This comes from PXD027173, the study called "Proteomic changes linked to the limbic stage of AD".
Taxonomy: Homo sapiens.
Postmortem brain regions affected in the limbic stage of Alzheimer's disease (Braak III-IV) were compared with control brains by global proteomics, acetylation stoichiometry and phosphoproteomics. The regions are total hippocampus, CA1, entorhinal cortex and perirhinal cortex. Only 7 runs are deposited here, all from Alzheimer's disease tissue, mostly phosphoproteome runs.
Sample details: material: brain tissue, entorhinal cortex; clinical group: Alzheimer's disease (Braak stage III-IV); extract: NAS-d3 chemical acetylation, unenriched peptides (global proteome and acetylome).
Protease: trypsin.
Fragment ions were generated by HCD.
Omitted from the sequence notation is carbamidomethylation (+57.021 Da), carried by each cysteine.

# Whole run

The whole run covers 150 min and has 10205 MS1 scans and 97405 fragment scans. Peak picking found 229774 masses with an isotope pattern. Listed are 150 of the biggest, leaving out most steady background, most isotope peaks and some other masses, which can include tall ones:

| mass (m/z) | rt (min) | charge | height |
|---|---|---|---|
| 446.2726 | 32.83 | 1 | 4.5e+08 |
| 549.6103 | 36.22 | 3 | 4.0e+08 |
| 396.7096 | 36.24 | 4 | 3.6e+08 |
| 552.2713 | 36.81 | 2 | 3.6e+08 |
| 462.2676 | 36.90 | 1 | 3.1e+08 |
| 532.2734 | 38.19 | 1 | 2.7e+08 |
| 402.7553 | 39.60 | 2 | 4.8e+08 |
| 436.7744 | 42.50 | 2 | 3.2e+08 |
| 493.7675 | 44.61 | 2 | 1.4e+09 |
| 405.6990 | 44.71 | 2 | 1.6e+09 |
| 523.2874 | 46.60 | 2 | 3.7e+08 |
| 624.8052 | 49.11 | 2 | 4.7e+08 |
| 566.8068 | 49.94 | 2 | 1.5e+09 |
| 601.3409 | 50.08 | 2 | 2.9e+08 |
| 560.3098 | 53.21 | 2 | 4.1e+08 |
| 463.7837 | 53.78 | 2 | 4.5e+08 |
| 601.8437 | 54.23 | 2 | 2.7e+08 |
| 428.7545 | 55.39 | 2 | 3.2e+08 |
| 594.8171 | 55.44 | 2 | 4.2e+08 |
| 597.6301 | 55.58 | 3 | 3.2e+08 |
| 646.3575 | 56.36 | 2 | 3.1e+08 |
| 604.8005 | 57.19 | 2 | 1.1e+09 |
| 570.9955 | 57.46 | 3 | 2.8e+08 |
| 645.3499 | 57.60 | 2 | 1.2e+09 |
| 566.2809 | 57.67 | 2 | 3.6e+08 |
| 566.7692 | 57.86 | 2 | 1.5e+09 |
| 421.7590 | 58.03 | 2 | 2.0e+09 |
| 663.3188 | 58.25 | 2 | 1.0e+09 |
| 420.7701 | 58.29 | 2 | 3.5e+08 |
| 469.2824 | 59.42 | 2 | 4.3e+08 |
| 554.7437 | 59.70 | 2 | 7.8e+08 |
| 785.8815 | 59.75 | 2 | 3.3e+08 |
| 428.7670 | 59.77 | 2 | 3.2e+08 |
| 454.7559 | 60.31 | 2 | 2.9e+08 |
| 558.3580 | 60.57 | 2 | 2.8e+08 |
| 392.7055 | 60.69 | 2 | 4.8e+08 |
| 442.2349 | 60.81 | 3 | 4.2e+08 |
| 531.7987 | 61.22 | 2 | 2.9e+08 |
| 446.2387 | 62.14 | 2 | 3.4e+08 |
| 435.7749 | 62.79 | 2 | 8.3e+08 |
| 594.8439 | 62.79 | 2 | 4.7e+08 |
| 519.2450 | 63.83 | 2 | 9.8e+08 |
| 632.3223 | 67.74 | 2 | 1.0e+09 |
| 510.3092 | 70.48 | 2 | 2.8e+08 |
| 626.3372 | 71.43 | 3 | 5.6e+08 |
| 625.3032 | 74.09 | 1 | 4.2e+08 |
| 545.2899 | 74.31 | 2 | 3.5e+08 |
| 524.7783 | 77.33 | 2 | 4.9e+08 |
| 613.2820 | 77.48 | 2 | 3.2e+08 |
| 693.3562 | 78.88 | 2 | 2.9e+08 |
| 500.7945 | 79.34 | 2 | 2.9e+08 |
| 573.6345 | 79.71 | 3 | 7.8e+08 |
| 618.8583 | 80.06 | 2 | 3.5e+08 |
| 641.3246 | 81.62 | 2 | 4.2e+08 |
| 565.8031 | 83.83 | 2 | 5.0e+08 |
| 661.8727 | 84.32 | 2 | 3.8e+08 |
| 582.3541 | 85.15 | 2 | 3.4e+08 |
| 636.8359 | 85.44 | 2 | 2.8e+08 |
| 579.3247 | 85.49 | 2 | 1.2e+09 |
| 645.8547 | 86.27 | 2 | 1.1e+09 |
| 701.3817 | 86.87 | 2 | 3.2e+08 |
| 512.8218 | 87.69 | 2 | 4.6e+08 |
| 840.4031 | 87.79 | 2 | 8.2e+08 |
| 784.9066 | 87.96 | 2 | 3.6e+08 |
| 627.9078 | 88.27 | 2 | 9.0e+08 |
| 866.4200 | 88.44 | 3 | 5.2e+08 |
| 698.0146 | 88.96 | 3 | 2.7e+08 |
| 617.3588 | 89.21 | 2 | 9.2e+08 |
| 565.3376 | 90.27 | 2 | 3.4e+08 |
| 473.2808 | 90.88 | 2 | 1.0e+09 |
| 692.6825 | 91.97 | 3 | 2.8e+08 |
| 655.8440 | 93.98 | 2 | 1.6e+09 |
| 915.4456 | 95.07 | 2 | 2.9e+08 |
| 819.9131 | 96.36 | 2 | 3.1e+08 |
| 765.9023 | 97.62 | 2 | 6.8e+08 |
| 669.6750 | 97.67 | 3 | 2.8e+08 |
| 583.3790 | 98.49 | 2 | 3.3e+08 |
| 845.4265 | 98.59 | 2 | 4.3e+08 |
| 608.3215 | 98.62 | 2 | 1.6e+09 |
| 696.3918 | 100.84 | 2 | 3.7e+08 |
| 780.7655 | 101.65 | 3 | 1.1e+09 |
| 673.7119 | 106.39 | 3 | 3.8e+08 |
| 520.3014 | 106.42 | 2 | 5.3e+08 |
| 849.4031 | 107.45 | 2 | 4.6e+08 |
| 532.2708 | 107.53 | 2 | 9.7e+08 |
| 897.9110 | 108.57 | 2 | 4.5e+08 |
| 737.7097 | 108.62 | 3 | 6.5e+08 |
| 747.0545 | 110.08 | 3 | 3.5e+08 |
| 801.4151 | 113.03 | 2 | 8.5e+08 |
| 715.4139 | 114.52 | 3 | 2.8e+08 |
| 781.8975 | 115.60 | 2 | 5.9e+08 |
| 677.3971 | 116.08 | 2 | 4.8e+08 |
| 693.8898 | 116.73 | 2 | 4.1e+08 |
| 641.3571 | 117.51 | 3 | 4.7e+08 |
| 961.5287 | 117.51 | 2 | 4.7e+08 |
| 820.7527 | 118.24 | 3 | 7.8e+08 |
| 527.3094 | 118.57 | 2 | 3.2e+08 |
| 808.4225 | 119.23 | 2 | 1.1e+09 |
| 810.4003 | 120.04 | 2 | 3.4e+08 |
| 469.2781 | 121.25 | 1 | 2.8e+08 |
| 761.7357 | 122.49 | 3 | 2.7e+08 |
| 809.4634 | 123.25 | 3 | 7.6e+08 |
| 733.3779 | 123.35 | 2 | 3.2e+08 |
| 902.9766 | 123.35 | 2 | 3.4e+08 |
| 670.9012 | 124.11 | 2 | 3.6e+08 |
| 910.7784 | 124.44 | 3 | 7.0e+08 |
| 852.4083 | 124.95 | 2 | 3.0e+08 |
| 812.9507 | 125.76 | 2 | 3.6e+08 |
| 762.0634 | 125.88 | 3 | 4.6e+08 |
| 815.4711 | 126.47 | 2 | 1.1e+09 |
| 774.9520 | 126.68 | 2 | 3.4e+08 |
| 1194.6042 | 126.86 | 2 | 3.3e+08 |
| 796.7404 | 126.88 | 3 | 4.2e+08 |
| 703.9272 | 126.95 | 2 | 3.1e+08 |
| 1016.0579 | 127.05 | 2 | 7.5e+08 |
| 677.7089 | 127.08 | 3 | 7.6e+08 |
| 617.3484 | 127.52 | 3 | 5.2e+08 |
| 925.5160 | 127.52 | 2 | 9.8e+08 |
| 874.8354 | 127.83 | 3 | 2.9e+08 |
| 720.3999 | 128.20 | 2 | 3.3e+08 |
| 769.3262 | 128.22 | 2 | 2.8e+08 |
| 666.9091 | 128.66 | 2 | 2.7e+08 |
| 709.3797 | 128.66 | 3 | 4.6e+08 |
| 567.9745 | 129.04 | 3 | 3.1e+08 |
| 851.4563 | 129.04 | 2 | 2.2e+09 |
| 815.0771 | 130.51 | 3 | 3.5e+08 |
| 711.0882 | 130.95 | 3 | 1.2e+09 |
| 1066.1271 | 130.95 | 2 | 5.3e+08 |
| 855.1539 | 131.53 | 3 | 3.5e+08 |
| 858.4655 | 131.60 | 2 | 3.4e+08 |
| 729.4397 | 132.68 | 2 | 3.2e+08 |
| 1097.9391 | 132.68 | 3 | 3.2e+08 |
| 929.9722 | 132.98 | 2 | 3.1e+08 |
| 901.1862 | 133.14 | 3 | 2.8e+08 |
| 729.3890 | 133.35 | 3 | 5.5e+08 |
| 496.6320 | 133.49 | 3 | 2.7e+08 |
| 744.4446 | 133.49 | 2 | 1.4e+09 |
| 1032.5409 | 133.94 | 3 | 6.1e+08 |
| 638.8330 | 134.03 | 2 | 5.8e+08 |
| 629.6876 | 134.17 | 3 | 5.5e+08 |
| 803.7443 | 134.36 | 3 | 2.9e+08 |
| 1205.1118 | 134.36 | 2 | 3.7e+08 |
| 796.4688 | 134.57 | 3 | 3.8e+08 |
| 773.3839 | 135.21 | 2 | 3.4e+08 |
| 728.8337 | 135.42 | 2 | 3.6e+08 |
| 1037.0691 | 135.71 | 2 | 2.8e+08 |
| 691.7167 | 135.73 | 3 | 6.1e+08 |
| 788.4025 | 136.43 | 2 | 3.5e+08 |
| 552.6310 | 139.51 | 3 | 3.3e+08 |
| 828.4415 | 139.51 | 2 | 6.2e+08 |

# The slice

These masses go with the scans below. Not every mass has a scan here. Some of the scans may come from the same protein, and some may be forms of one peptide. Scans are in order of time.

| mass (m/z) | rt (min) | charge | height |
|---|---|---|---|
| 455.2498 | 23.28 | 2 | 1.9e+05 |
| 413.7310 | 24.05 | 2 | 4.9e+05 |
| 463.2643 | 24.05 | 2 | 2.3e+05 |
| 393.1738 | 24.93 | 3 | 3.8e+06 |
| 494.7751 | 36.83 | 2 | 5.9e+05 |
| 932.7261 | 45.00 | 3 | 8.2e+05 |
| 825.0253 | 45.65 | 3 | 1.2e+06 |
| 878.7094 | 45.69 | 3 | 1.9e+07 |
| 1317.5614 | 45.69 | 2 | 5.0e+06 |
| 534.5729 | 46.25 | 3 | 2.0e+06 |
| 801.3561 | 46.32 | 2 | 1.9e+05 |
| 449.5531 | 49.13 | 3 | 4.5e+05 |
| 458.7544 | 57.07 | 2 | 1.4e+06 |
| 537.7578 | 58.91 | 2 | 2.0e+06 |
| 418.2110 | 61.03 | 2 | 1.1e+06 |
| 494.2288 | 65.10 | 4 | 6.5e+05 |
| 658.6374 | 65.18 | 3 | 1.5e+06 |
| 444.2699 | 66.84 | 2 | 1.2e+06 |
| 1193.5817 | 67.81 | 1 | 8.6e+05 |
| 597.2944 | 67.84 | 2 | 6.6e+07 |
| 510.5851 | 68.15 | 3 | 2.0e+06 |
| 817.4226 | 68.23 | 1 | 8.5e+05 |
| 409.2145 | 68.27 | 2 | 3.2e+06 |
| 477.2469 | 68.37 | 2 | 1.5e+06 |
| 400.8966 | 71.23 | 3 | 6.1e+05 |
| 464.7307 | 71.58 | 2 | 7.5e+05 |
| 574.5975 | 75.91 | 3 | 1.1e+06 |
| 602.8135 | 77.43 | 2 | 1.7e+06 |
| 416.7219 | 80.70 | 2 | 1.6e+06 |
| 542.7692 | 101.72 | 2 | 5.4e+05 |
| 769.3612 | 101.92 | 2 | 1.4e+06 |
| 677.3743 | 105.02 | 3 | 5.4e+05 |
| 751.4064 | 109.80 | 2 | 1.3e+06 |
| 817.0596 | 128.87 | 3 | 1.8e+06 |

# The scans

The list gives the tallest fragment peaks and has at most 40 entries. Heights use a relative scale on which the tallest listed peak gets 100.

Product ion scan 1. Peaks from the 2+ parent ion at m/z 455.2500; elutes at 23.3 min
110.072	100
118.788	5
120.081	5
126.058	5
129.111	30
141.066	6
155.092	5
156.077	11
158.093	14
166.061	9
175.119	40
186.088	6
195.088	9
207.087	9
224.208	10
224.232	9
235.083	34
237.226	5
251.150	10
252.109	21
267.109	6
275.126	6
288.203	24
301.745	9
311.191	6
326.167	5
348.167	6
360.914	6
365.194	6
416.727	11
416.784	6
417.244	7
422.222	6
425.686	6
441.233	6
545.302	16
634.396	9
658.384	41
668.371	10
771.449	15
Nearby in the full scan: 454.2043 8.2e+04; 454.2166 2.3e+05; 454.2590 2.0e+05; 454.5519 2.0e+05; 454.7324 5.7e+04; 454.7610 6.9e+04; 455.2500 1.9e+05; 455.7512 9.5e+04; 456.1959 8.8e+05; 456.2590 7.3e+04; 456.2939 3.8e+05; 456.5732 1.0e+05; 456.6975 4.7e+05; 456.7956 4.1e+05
Assignments: 175.12: y1 +R; 288.20: y2 +I; 417.24: y3 +E; 545.30: y4 +Q; 658.38: y5 +L; 252.11: b2 +NH; 365.19: b3 +L; 158.09: y1-NH3; 235.08: b2-NH3; 348.17: b3-NH3; 251.15: HL internal; 110.07: imm. H
Putative peptide: NHLQEIR (confidence 99%)

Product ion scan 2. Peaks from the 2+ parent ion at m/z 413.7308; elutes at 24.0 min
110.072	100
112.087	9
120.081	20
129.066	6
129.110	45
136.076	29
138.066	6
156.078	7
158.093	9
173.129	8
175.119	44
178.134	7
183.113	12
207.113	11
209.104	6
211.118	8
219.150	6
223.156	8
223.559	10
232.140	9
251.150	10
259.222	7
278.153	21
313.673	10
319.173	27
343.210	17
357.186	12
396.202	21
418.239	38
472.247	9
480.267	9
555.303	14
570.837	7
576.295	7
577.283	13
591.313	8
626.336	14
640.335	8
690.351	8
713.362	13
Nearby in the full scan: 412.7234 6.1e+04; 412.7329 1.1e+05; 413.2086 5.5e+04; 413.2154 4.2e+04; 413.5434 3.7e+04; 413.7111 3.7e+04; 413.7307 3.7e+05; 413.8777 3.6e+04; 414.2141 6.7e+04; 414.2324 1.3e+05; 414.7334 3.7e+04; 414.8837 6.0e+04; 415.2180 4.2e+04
Assignments: 175.12: y1 +R; 232.14: y2 +G; 319.17: y3 +S; 418.24: y4 +V; 555.30: y5 +H; 278.15: y5^2; 626.34: y6 +A; 313.67: y6^2; 713.36: y7 +S; 357.19: y7^2; 158.09: y1-NH3; 183.11: b2-H2O; 173.13: a2; 209.10: AH internal; 110.07: imm. H; 112.09: imm. R-NH3
Putative peptide: LSAHVSGR (confidence 99%)

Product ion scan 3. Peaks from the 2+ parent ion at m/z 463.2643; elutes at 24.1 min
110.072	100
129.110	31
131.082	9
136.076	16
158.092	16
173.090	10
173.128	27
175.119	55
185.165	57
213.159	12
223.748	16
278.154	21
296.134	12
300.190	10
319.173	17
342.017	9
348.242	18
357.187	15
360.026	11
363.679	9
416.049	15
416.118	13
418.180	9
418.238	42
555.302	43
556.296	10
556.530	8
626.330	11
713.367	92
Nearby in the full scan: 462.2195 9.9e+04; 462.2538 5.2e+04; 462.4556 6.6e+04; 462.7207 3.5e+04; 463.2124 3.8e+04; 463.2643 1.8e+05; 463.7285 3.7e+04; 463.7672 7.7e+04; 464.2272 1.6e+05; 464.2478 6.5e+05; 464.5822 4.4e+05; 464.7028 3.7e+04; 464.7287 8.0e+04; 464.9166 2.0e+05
Against scan 2, this peptide measures about 99.07 Da heavier. The two peak together, so the shorter may have broken off the longer in the ion source. Recurring here: scan 2's y1, y3, y4, y5, y5^2, y6, y7 and y7^2.
Assignments: 175.12: y1 +R; 319.17: y3 +SG; 418.24: y4 +V; 555.30: y5 +H; 278.15: y5^2; 626.33: y6 +A; 713.37: y7 +S; 357.19: y7^2; 213.16: b2 +VL; 300.19: b3 +S; 158.09: y1-NH3; 185.17: a2; 296.13: SAH internal; 110.07: imm. H
Putative peptide: VLSAHVSGR (confidence 99%)

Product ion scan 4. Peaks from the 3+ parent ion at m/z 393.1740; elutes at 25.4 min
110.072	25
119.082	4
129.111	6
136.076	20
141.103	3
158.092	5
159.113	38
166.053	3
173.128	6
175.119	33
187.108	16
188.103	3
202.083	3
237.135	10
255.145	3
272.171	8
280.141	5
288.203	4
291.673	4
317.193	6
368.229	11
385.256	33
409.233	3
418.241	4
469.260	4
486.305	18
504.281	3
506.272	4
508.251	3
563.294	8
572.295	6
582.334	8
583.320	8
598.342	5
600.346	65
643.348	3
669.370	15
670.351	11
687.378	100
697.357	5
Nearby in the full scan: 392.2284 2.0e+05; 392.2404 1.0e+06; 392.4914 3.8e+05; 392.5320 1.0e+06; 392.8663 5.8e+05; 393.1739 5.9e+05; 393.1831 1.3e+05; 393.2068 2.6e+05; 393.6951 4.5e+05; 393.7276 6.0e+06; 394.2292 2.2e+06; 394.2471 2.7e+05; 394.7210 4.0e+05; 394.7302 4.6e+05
Assignments: 175.12: y1 +R; 272.17: y2 +P; 506.27: y4 +FS; 563.29: y5 +G; 158.09: y1-NH3; 255.15: y2-NH3; 110.07: imm. H
Putative peptide: TCESHGFSPR (confidence 70%) / anything else (confidence 30%)

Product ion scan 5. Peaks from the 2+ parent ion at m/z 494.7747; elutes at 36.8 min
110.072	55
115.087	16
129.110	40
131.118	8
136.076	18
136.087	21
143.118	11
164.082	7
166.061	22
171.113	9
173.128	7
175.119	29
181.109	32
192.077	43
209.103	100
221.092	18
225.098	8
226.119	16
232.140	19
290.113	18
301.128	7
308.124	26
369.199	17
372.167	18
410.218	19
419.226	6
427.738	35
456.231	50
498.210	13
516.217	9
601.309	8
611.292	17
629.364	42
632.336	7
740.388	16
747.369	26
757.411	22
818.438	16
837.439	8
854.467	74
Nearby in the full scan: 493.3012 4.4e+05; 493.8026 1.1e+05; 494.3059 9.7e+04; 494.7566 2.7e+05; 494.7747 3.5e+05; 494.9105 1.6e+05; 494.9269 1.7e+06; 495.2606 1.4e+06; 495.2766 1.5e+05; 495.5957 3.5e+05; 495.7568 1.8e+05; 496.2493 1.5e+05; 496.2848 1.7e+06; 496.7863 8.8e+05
Assignments: nothing assigned
Putative peptide: no peptide assigned

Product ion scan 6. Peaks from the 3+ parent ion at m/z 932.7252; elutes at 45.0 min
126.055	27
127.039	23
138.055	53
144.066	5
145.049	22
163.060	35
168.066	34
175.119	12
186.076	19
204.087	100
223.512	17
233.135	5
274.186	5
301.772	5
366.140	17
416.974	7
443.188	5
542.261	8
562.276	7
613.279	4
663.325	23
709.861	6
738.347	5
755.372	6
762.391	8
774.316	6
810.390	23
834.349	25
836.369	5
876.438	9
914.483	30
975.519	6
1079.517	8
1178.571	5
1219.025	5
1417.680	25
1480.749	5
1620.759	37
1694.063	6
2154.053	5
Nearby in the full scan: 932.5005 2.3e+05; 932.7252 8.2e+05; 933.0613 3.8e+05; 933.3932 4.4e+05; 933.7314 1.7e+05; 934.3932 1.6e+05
Assignments: 175.12: y1 +R; 274.19: y2 +V; 562.28: y4 +CQ; 663.33: y5 +T; 762.39: y6 +V; 876.44: y7 +N; 975.52: y8 +V; 443.19: b4; 542.26: b5 +V; 755.37: b7 +NV; 738.35: b7-NH3; 138.06: ox HexNAc fragment; 144.07: ox HexNAc fragment; 168.07: ox HexNAc-2H2O; 186.08: ox HexNAc-H2O; 204.09: ox HexNAc; 366.14: ox HexHexNAc; 1417.68: Y0; 1620.76: Y1
Putative peptide: AENQVN(+1378.48)VTCQVR (confidence 90%)

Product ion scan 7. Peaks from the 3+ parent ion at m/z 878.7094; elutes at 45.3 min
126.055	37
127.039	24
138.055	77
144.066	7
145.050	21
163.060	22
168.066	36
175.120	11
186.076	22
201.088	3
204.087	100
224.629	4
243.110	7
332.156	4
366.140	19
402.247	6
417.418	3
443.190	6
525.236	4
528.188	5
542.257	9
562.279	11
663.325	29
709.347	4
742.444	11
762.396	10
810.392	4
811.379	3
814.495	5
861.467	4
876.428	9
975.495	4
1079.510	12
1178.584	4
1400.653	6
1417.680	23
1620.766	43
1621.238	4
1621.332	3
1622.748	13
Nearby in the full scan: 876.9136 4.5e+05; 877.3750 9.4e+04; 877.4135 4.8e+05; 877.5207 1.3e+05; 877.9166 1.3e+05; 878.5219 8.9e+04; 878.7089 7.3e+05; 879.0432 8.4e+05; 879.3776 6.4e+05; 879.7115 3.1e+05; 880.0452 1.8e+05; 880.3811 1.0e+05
Assignments: 175.12: y1 +R; 402.25: y3 +QV; 562.28: y4 +C; 663.33: y5 +T; 762.40: y6 +V; 201.09: b2 +AE; 443.19: b4 +NQ; 542.26: b5 +V; 525.24: b5-NH3; 138.06: ox HexNAc fragment; 144.07: ox HexNAc fragment; 168.07: ox HexNAc-2H2O; 186.08: ox HexNAc-H2O; 204.09: ox HexNAc; 366.14: ox HexHexNAc; 528.19: ox Hex2HexNAc; 709.35: Y0^2; 1417.68: Y0; 1620.77: Y1; 243.11: NQ internal
Putative peptide: AENQVN(+1216.42)VTCQVR (confidence 90%)

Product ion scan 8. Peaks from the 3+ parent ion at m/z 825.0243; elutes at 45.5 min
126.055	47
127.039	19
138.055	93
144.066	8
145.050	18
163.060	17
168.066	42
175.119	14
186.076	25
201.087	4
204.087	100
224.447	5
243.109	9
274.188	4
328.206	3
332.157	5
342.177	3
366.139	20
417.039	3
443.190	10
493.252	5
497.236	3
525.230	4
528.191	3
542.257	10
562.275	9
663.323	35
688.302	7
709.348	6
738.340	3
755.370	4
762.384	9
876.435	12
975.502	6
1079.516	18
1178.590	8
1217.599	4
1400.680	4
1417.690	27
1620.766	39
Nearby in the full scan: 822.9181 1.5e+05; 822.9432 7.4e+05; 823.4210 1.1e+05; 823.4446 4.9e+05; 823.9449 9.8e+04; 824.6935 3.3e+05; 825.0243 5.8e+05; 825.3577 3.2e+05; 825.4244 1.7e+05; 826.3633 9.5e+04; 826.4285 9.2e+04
Assignments: 175.12: y1 +R; 274.19: y2 +V; 562.28: y4 +CQ; 663.32: y5 +T; 762.38: y6 +V; 876.44: y7 +N; 975.50: y8 +V; 1217.60: y10 +NQ; 201.09: b2 +AE; 443.19: b4 +NQ; 542.26: b5 +V; 755.37: b7 +NV; 525.23: b5-NH3; 738.34: b7-NH3; 138.06: ox HexNAc fragment; 144.07: ox HexNAc fragment; 168.07: ox HexNAc-2H2O; 186.08: ox HexNAc-H2O; 204.09: ox HexNAc; 366.14: ox HexHexNAc; 528.19: ox Hex2HexNAc; 709.35: Y0^2; 1417.69: Y0; 1620.77: Y1; 243.11: NQ internal; 342.18: NQV internal
Putative peptide: AENQVN(+1054.37)VTCQVR via the M+1 peak (confidence 90%)

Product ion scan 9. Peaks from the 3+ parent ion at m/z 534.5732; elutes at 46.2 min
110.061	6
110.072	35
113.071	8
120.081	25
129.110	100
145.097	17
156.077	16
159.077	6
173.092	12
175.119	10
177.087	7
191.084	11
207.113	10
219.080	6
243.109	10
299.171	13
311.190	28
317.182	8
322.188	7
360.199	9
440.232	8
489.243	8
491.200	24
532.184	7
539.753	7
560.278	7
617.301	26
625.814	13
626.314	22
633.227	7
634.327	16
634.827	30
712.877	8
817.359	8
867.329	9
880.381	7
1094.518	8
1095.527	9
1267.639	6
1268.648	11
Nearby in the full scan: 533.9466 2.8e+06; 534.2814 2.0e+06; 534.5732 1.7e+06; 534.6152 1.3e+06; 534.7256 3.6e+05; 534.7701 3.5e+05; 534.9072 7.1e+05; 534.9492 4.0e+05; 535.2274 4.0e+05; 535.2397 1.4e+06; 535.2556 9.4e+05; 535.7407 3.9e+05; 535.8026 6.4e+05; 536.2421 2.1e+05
Assignments: 156.08: y1 +H; 243.11: y2 +S; 532.18: y4 +CE; 633.23: y5 +T; 867.33: y7 +SF; 173.09: b2 +AT; 145.10: a2; 110.07: imm. H; 120.08: imm. F
Putative peptide: ATPQHTVSFTCESH (confidence 90%)

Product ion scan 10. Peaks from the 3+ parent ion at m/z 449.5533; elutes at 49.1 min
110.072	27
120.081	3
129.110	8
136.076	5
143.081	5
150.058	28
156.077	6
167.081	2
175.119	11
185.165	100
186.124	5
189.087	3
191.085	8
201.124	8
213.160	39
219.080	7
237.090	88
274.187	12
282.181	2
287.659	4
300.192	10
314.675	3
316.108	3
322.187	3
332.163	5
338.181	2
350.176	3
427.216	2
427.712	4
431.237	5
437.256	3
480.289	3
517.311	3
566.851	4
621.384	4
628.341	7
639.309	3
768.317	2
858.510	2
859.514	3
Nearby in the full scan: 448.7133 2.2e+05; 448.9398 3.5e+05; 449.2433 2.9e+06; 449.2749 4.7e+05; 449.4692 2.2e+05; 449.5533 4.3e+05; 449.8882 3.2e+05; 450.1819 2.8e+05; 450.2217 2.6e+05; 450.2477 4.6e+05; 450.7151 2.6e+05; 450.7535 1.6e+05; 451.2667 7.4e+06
Assignments: 156.08: y1 +H; 316.11: y2 +C; 338.18: b3 +HTV; 437.26: b4 +V; 287.66: b5^2 +H; 110.07: imm. H
Putative peptide: HTVVHLACICH (confidence 40%) / anything else (confidence 60%)

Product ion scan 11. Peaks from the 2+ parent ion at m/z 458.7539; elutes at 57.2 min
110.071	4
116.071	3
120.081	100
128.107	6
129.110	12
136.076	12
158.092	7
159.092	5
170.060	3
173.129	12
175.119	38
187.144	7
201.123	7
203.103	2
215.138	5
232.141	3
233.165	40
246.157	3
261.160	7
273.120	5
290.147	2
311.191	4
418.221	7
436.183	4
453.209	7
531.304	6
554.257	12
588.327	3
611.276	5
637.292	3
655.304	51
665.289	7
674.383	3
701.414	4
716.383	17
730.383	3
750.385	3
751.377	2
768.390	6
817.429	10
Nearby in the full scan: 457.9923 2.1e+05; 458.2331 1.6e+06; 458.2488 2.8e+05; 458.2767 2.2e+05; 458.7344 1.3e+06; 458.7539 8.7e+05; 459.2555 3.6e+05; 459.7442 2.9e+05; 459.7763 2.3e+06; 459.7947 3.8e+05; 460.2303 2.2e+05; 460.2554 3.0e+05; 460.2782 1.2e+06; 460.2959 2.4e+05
Assignments: 175.12: y1 +R; 418.22: y3 +GW; 531.30: y4 +I; 716.38: y6 +GQ; 817.43: y7 +T; 201.12: b2 +VT; 158.09: y1-NH3; 173.13: a2; 159.09: imm. W
Putative peptide: VTGQIGWR (confidence 99%)

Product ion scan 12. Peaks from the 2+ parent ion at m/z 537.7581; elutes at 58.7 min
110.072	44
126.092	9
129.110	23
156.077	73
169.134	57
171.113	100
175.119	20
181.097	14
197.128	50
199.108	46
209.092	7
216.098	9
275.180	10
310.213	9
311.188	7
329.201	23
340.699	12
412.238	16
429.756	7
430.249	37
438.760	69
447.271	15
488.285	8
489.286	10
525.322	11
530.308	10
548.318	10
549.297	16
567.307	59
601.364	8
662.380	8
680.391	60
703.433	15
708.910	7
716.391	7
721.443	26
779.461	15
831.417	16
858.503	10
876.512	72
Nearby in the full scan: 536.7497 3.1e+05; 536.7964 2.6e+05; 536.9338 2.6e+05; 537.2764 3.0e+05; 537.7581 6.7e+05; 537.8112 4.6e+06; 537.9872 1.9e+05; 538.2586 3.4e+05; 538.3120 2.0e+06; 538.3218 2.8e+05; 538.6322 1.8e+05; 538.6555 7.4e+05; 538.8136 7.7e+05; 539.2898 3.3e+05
Assignments: 175.12: y1 +R; 488.29: y4 +ELA; 601.36: y5 +L; 716.39: y6 +D; 831.42: y7 +D; 216.10: a2
Putative peptide: NEDDLELAR (confidence 90%)

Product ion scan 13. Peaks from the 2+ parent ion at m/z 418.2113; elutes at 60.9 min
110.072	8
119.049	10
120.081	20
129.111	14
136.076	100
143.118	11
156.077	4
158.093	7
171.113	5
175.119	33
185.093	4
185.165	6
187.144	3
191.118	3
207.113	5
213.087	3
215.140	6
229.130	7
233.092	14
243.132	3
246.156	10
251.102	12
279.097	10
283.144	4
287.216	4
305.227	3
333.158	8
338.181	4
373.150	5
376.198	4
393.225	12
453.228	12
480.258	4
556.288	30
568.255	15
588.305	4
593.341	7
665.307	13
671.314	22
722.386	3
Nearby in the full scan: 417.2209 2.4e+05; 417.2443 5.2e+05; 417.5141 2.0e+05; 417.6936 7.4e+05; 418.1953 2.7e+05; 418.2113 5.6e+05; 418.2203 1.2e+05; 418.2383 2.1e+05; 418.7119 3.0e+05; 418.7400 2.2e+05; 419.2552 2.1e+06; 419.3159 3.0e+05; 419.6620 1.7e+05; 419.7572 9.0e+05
Assignments: 175.12: y1 +R; 453.23: y3 +MF; 568.26: y4 +D; 665.31: y5 +P; 333.16: y5^2; 171.11: b2 +VA; 158.09: y1-NH3; 143.12: a2; 120.08: imm. F
Putative peptide: VAPDMFR (confidence 95%)

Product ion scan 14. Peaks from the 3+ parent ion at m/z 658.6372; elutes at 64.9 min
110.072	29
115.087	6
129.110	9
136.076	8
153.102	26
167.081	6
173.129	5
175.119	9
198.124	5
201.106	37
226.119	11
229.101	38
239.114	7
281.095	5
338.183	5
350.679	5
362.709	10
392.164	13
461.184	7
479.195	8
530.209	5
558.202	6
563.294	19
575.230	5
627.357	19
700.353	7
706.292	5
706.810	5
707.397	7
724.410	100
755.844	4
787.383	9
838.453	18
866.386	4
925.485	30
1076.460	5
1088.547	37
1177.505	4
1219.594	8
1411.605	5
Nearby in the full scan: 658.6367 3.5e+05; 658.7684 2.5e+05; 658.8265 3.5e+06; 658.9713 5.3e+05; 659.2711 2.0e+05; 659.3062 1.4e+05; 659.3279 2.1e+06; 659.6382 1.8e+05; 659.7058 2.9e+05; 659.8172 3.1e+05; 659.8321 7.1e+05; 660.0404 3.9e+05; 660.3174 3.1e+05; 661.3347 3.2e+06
Assignments: 175.12: y1 +R; 700.35: y6; 350.68: y6^2; 787.38: y7 +S; 1076.46: y9 +CE; 1177.51: y10 +T; 755.84: y13^2 +VSF; 226.12: b2 +PQ; 563.29: b5 +HTV; 1411.61: b12; 866.39: y15-NH3^2; 198.12: a2; 338.18: HTV internal; 110.07: imm. H
Putative peptide: PQHTVSFTCESHGFSPR (confidence 99%)

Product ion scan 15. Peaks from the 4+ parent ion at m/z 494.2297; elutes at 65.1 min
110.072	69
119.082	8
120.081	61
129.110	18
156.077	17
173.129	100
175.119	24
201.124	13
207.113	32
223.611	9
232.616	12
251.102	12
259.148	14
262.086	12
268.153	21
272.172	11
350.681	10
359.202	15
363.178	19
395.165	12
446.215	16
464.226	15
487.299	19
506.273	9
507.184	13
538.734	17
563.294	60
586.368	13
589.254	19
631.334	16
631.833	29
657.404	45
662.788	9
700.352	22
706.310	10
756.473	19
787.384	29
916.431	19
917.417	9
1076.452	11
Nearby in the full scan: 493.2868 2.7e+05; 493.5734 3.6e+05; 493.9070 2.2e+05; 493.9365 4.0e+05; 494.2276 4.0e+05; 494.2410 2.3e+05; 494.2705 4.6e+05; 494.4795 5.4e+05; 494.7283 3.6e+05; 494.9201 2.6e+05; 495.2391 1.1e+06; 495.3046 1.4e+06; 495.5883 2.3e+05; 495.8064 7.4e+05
Same neutral mass as scan 14, in a different charge state and at about the same time. Shared peaks include scan 14's b5, y1, y6, y6^2, y7 and y9.
Assignments: 175.12: y1 +R; 272.17: y2 +P; 359.20: y3 +S; 506.27: y4 +F; 700.35: y6 +HG; 350.68: y6^2; 787.38: y7 +S; 916.43: y8 +E; 1076.45: y9 +C; 538.73: y9^2; 589.25: y10^2 +T; 662.79: y11^2 +F; 363.18: b3 +PQH; 464.23: b4 +T; 232.62: b4^2; 563.29: b5 +V; 706.31: b12^2; 446.22: b4-H2O; 223.61: b4-H2O^2; 173.13: TV-CO internal; 201.12: TV internal; 262.09: TC internal; 110.07: imm. H; 120.08: imm. F
Putative peptide: PQHTVSFTCESHGFSPR (confidence 99%)

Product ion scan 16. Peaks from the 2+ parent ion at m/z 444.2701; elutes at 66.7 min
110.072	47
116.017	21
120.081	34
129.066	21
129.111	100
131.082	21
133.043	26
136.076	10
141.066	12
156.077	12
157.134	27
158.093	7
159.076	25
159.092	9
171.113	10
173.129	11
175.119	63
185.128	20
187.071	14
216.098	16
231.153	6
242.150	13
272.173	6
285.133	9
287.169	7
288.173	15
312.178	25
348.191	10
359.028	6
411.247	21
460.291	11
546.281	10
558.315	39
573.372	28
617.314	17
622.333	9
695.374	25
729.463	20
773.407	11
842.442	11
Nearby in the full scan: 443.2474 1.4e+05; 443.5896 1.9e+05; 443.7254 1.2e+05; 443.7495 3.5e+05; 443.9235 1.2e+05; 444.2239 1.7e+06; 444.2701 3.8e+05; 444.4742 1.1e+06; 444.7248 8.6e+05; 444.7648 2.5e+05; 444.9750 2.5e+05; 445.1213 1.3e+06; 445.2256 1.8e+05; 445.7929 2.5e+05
Assignments: 175.12: y1 +R; 460.29: y4 +ATL; 573.37: y5 +L; 729.46: y7 +GV; 159.08: b2 +SA; 216.10: b3 +G; 158.09: y1-NH3; 141.07: b2-H2O; 131.08: a2
Putative peptide: SAGVLATLR (confidence 99%)

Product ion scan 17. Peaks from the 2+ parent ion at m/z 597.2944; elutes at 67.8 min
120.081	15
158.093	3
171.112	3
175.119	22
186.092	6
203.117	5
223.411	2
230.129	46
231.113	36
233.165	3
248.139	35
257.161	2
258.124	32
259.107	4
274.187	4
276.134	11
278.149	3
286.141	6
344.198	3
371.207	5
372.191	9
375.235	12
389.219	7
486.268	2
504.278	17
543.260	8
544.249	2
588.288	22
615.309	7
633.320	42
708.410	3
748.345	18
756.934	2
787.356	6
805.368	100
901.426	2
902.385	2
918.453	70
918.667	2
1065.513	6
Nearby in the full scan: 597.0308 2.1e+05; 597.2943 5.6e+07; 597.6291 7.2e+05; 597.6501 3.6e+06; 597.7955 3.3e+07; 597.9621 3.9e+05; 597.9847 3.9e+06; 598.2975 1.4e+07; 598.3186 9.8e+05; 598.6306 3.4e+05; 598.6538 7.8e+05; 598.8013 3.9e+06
Assignments: 175.12: y1 +R; 274.19: y2 +V; 375.24: y3 +T; 504.28: y4 +E; 633.32: y5 +E; 748.35: y6 +D; 805.37: y7 +G; 918.45: y8 +L; 1065.51: y9 +F; 276.13: b2 +QF; 389.22: b3 +L; 158.09: y1-NH3; 257.16: y2-NH3; 486.27: y4-H2O; 615.31: y5-H2O; 787.36: y7-H2O; 901.43: y8-NH3; 258.12: b2-H2O; 259.11: b2-NH3; 371.21: b3-H2O; 372.19: b3-NH3; 543.26: b5-H2O; 902.39: b8-H2O; 248.14: a2; 588.29: prec-H2O^2; 171.11: LG internal; 286.14: LGD internal; 120.08: imm. F
Putative peptide: QFLGDEETVR (confidence 99%)

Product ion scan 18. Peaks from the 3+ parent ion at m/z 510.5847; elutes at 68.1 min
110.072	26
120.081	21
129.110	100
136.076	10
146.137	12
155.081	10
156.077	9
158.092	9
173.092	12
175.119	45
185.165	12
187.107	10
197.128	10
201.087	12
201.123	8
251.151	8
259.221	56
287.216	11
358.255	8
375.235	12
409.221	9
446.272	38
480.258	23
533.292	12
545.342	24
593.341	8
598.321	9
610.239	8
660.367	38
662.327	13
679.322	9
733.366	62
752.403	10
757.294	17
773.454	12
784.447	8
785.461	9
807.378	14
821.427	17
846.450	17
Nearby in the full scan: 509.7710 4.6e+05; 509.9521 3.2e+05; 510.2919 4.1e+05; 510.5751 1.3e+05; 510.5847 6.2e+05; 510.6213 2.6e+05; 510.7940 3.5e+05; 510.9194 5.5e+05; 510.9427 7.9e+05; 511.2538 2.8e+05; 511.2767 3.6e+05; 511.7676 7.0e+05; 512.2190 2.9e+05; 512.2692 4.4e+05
Assignments: 175.12: y1 +R; 375.24: y3 +SL; 446.27: y4 +A; 545.34: y5 +V; 660.37: y6 +D; 773.45: y7 +I; 757.29: b7; 158.09: y1-NH3; 610.24: b6-H2O; 110.07: imm. H
Putative peptide: MGHSNTEIDVASLR (confidence 90%)

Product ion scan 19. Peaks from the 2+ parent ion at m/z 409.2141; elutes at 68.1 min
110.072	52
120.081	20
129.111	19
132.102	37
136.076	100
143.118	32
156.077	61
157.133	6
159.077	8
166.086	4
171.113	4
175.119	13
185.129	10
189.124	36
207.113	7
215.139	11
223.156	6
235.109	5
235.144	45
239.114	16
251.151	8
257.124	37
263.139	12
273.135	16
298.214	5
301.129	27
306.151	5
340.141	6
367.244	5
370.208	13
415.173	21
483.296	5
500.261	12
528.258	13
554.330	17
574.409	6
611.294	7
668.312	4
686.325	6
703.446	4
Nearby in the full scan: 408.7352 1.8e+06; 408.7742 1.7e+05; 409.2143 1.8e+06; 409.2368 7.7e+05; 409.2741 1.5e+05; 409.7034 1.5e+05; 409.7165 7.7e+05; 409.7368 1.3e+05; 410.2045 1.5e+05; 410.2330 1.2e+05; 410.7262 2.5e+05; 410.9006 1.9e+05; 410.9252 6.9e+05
Assignments: 132.10: y1 +L; 189.12: y2 +G; 301.13: b2 +HY; 415.17: b4 +GG; 528.26: b5 +L; 686.33: b7 +TG; 171.11: y2-H2O; 340.14: b3-H2O; 611.29: b6-H2O; 306.15: b6-H2O^2; 668.31: b7-H2O; 273.14: a2; 500.26: a5; 159.08: TG internal; 215.14: LT internal; 110.07: imm. H; 136.08: imm. Y
Putative peptide: HYGGLTGL (confidence 99%)

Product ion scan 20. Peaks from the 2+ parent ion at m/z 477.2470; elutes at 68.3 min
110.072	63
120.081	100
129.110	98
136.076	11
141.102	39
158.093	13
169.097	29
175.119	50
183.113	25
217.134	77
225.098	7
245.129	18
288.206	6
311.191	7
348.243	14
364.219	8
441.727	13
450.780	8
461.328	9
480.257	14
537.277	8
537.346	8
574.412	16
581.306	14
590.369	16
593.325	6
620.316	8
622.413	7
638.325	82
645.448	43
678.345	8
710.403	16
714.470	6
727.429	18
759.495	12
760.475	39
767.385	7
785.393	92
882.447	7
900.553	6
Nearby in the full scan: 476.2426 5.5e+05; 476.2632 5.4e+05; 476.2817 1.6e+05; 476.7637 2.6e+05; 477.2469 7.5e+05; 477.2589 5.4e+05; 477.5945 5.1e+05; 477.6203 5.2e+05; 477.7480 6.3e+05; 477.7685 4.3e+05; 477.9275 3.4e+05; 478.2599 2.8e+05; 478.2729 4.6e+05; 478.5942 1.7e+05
Assignments: 175.12: y1 +R; 480.26: y4 +TGF; 581.31: y5 +T; 638.33: y6 +G; 785.39: y7 +F; 882.45: y8 +P; 441.73: y8^2; 169.10: b2 +AP; 158.09: y1-NH3; 620.32: y6-H2O; 767.39: y7-H2O; 141.10: a2; 217.13: PF-CO internal; 245.13: PF internal; 120.08: imm. F
Putative peptide: APFGTTGFR (confidence 99%)

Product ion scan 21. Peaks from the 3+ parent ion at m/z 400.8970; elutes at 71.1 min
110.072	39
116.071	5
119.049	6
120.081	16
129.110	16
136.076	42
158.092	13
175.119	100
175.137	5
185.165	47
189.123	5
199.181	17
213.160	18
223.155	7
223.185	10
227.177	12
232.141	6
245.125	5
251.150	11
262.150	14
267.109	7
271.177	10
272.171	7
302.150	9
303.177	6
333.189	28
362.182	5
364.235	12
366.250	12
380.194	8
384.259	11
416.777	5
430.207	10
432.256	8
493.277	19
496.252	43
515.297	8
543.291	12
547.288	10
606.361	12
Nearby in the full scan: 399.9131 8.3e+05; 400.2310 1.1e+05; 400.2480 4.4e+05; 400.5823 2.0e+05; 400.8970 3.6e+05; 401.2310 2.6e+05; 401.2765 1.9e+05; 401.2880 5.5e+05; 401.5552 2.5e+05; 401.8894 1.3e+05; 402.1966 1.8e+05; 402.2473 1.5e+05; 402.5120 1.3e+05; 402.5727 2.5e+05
Assignments: 175.12: y1 +R; 262.15: y2 +S; 333.19: y3 +A; 496.25: y4 +Y; 227.18: b2 +LL; 364.24: b3 +H; 493.28: b4 +E; 606.36: b5 +L; 158.09: y1-NH3; 245.13: y2-NH3; 199.18: a2; 185.17: LV-CO internal; 213.16: LV internal; 223.16: LH-CO internal; 251.15: LH internal; 267.11: HE internal; 362.18: LHE-H2O internal; 380.19: LHE internal; 110.07: imm. H; 136.08: imm. Y
Putative peptide: LLHELVYASR (confidence 99%)

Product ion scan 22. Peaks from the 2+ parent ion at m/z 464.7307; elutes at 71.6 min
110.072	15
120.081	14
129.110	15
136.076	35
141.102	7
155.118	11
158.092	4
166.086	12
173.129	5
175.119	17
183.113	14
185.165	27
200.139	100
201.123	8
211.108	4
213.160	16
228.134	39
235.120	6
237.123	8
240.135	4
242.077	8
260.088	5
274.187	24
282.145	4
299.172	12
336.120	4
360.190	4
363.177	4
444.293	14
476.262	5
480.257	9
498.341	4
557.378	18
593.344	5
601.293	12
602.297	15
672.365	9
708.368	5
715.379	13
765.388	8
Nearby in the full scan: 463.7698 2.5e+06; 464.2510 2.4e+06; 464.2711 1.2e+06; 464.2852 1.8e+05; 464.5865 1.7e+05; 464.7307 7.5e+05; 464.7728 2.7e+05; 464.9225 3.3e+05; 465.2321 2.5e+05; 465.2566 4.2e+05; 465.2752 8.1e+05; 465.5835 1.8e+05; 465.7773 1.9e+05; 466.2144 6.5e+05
Assignments: 175.12: y1 +R; 480.26: y4 +SAF; 593.34: y5 +I; 708.37: y6 +D; 765.39: y7 +G; 336.12: b3 +YGD; 158.09: y1-NH3; 120.08: imm. F; 136.08: imm. Y
Putative peptide: YGDISAFR (confidence 90%)

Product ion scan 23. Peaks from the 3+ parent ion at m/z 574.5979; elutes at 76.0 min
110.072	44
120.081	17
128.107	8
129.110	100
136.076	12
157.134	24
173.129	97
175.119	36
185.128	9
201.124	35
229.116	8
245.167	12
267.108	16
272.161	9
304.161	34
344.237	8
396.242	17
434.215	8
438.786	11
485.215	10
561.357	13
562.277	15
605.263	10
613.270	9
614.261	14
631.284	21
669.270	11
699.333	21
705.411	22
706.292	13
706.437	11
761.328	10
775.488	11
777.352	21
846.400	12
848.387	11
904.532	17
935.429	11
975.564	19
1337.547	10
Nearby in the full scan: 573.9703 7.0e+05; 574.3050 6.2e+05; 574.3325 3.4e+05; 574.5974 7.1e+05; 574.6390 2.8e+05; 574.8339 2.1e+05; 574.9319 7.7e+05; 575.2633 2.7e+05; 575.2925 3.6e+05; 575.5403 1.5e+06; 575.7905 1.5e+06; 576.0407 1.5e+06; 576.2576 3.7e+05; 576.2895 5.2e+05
Assignments: 175.12: y1 +R; 434.22: y3 +CV; 562.28: y4 +Q; 699.33: y5 +H; 846.40: y6 +F; 1337.55: y10; 669.27: y10^2; 761.33: y12^2 +AI; 201.12: b2 +SI; 272.16: b3 +A; 173.13: a2; 157.13: IA-CO internal; 185.13: IA internal; 229.12: ID internal; 110.07: imm. H; 120.08: imm. F
Putative peptide: SIAIDDCTFHQCVR (confidence 99%)

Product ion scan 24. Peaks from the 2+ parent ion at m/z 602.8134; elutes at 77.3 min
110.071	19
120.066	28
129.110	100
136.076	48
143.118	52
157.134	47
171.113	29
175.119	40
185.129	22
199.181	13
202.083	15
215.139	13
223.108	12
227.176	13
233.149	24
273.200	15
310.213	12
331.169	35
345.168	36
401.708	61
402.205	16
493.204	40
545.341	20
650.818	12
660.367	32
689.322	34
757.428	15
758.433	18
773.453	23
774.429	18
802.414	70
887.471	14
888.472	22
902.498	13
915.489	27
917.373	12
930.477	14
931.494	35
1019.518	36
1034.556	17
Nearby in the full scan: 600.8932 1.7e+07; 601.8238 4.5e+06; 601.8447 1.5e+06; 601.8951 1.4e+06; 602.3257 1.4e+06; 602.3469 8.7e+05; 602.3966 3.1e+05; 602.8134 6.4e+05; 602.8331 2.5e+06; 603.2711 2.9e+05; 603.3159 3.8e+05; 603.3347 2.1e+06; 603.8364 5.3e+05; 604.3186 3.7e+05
Relative to scan 18, the neutral mass is about 325.12 Da lighter. Shared peaks include scan 18's y1, y5, y6 and y7.
Assignments: 175.12: y1 +R; 545.34: y5; 660.37: y6 +D; 773.45: y7 +I; 902.50: y8 +E; 202.08: b2 +SN
Putative peptide: SNTEIDVASLR (confidence 90%)

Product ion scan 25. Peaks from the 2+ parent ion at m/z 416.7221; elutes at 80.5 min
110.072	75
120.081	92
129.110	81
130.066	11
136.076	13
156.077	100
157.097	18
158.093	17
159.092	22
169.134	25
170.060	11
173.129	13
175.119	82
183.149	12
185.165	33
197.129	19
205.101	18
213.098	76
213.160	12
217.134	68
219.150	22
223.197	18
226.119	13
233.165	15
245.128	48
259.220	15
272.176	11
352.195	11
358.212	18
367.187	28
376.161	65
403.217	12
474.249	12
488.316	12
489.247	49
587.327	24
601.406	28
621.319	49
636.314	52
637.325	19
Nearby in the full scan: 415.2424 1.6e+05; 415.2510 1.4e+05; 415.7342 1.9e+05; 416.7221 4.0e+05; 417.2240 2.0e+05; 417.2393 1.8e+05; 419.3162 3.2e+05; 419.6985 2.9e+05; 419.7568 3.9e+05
Assignments: 156.08: y1 +H; 213.10: y2 +G; 376.16: y3 +Y; 489.25: y4 +I; 245.13: y4^2; 636.31: y5 +F; 367.19: y6^2 +P; 197.13: b2 +VP; 169.13: a2; 358.21: PFI internal; 110.07: imm. H; 120.08: imm. F; 136.08: imm. Y
Putative peptide: VPFIYGH (confidence 99%)

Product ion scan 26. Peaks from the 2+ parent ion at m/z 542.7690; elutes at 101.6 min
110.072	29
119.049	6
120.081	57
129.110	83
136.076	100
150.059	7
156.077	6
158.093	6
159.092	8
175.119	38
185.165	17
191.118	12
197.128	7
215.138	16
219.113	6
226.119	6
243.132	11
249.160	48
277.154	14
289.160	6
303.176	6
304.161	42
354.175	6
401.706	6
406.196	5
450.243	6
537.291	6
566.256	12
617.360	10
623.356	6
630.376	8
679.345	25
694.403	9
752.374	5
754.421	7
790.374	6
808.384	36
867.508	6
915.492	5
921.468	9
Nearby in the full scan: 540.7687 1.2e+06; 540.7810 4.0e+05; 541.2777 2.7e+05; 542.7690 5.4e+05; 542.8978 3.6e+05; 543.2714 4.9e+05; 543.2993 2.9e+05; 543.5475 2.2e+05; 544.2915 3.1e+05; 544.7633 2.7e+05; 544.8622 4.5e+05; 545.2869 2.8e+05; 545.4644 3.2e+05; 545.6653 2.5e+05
Assignments: 175.12: y1 +R; 304.16: y2 +E; 566.26: y4 +FD; 679.35: y5 +I; 808.38: y6 +E; 921.47: y7 +L; 277.15: b2 +YL; 406.20: b3 +E; 158.09: y1-NH3; 790.37: y6-H2O; 249.16: a2; 215.14: LE-CO internal; 243.13: LE internal; 120.08: imm. F; 136.08: imm. Y
Putative peptide: YLEIFDER (confidence 99%)

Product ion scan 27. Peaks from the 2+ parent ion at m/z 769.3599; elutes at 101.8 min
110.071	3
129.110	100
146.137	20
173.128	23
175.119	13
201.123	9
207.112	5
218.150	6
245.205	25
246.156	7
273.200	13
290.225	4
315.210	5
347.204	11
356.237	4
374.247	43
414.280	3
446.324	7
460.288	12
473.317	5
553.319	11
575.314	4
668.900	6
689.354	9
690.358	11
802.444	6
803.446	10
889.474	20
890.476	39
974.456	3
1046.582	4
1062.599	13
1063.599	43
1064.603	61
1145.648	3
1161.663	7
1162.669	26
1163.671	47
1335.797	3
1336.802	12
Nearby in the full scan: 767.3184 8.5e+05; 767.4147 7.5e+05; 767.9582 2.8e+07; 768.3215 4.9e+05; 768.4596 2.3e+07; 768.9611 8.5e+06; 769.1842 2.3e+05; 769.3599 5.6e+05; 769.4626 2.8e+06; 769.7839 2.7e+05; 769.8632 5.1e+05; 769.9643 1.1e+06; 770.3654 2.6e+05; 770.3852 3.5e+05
Assignments: nothing assigned
Putative peptide: unknown

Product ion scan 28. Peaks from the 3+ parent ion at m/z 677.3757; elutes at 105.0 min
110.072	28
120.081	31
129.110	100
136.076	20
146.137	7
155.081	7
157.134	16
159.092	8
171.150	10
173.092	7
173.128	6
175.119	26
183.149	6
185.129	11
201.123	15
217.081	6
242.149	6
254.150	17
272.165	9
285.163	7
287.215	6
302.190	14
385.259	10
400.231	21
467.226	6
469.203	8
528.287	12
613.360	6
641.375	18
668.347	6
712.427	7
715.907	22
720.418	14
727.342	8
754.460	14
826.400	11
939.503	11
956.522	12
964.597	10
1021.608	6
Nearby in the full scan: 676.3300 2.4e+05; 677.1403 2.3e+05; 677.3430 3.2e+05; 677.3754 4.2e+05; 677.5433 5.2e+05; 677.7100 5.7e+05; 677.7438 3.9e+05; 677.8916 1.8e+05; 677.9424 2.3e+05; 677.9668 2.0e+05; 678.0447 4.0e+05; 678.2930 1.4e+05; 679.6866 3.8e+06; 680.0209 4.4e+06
Assignments: 175.12: y1 +R; 400.23: y3 +PQ; 528.29: y4 +Q; 641.38: y5 +L; 754.46: y6 +L; 964.60: y8 +PL; 1021.61: y9 +G; 715.91: y14^2; 185.13: b2 +AI; 254.15: b3-H2O; 157.13: a2; 467.23: PPGSAG internal
Putative peptide: AISEAGAPPGSAGPLLLQPQR (confidence 99%)

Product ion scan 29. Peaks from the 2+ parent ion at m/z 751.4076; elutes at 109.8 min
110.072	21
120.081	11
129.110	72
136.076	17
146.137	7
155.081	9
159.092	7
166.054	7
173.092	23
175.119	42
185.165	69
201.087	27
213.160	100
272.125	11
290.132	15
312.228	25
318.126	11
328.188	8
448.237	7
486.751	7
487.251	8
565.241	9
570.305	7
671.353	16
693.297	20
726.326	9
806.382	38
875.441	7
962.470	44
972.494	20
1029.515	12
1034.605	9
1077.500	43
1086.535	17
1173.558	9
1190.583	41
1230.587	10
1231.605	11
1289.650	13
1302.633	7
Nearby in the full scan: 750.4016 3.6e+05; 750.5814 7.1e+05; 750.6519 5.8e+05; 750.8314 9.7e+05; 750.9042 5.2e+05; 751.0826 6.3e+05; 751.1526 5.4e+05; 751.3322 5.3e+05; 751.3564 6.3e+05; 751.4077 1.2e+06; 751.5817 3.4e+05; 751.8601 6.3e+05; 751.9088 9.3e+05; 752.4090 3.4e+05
Assignments: 175.12: y1 +R; 565.24: y4 +CTE; 693.30: y5 +Q; 806.38: y6 +I; 962.47: y8 +GV; 1077.50: y9 +D; 1190.58: y10 +L; 1289.65: y11 +V; 213.16: b2 +VL; 312.23: b3 +V; 1173.56: y10-NH3; 185.17: a2; 272.13: DGV internal; 328.19: VLD internal
Putative peptide: VLVLDGVIQCTER (confidence 99%)

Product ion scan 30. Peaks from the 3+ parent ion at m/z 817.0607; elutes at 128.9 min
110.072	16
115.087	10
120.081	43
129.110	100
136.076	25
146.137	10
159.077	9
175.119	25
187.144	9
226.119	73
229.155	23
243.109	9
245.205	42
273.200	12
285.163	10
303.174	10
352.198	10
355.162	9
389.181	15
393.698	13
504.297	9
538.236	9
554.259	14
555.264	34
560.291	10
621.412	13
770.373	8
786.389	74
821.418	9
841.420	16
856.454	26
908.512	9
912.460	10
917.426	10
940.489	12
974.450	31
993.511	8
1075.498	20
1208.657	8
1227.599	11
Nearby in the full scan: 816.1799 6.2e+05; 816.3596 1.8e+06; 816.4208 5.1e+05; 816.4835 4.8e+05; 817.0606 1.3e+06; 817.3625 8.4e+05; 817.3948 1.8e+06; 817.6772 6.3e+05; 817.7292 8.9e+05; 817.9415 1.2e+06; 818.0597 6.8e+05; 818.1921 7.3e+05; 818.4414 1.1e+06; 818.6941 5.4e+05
Assignments: 175.12: y1 +R; 560.29: y4 +QWA; 786.39: y6 +PE; 393.70: y6^2; 917.43: y7 +M; 974.45: y8 +G; 1075.50: y9 +T; 352.20: b3 +TIH; 841.42: b8; 940.49: b9 +V; 1227.60: b12 +TGE; 187.14: a2; 355.16: PEQ internal; 110.07: imm. H; 120.08: imm. F
Putative peptide: TIHVGFDAVTGEFTGMPEQWAR (confidence 99%)

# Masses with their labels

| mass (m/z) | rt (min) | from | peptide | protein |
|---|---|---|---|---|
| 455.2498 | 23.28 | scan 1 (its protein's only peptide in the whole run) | NHLQEIR | DAPK1 (rests on one peptide) |
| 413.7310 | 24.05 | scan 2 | LSAHVSGR | AP2M1 |
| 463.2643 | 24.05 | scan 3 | VLSAHVSGR | AP2M1 |
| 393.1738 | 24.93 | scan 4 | TCESHGFSPR (uncertain) | SIRPA (or a close relative), if the peptide is right |
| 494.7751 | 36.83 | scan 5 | unknown | - |
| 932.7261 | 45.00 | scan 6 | AENQVN(+1378.48)VTCQVR | SIRPA (or a close relative) |
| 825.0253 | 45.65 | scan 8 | AENQVN(+1054.37)VTCQVR via the M+1 peak | SIRPA (or a close relative) |
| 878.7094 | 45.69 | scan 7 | AENQVN(+1216.42)VTCQVR | SIRPA (or a close relative) |
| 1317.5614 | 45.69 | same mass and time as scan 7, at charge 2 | AENQVN(+1216.42)VTCQVR | SIRPA (or a close relative) |
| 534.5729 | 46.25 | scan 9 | ATPQHTVSFTCESH | SIRPA (or a close relative) |
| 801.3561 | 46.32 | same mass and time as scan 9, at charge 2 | ATPQHTVSFTCESH | SIRPA (or a close relative) |
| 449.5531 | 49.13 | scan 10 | HTVVHLACICH (only a guess) | TECR, if the peptide is right |
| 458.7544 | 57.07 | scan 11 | VTGQIGWR | AP2M1 |
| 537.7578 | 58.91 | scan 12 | NEDDLELAR | DAAM2 |
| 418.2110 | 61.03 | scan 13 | VAPDMFR | PAM |
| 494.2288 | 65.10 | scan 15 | PQHTVSFTCESHGFSPR | SIRPA (or a close relative) |
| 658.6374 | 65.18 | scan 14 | PQHTVSFTCESHGFSPR | SIRPA (or a close relative) |
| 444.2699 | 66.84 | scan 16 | SAGVLATLR | BPNT1 |
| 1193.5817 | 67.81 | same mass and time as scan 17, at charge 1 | QFLGDEETVR | PGAM1 (or a close relative) |
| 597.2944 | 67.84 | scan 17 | QFLGDEETVR | PGAM1 (or a close relative) |
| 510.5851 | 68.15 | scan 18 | MGHSNTEIDVASLR | AHCYL2 |
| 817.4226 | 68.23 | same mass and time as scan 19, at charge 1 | HYGGLTGL | PGAM1 (or a close relative) |
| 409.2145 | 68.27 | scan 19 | HYGGLTGL | PGAM1 (or a close relative) |
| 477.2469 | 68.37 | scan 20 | APFGTTGFR | TMEM121B |
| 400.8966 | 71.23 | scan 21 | LLHELVYASR | TRAPPC9 |
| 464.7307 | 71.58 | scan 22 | YGDISAFR | PAM |
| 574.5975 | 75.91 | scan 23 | SIAIDDCTFHQCVR | AP2M1 |
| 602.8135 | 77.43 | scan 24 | SNTEIDVASLR | AHCYL2 |
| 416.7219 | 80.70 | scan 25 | VPFIYGH | TECR |
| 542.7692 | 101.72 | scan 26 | YLEIFDER | TOLLIP |
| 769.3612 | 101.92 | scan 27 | unknown | - |
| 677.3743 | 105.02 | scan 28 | AISEAGAPPGSAGPLLLQPQR | TMEM121B |
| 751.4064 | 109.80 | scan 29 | VLVLDGVIQCTER | SRM |
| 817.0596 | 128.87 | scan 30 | TIHVGFDAVTGEFTGMPEQWAR | PAK1 (or a close relative) |

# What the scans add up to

- Scans 2, 3, 11 and 23: 4 peptides of AP-2 complex subunit mu (AP2M1, Q96CW1). These scans cover residues 155-162, 191-199 and 240-253 of its 435 residues.
- Scans 6, 7, 8, 9, 14 and 15: 3 peptides of Tyrosine-protein phosphatase non-receptor type substrate 1 (SIRPA, P78324). These scans cover residues 160-178 and 265-276 of its 504 residues. Each could also come from a close relative. Scan 4 may belong here too.
- Scans 13 and 22: 2 peptides of Peptidyl-glycine alpha-amidating monooxygenase (PAM, P19021). These scans cover residues 168-175 and 333-339 of its 973 residues.
- Scans 17 and 19: 2 peptides of Phosphoglycerate mutase 1 (PGAM1, P18669). These scans cover residues 91-98 and 231-240 of its 254 residues. Each could also come from a close relative.
- Scans 18 and 24: 2 peptides of Adenosylhomocysteinase 3 (AHCYL2, Q96HN2). These scans cover residues 478-491 of its 611 residues.
- Scans 20 and 28: 2 peptides of Transmembrane protein 121B (TMEM121B, Q9BXQ6). These scans cover residues 345-353 and 369-389 of its 578 residues.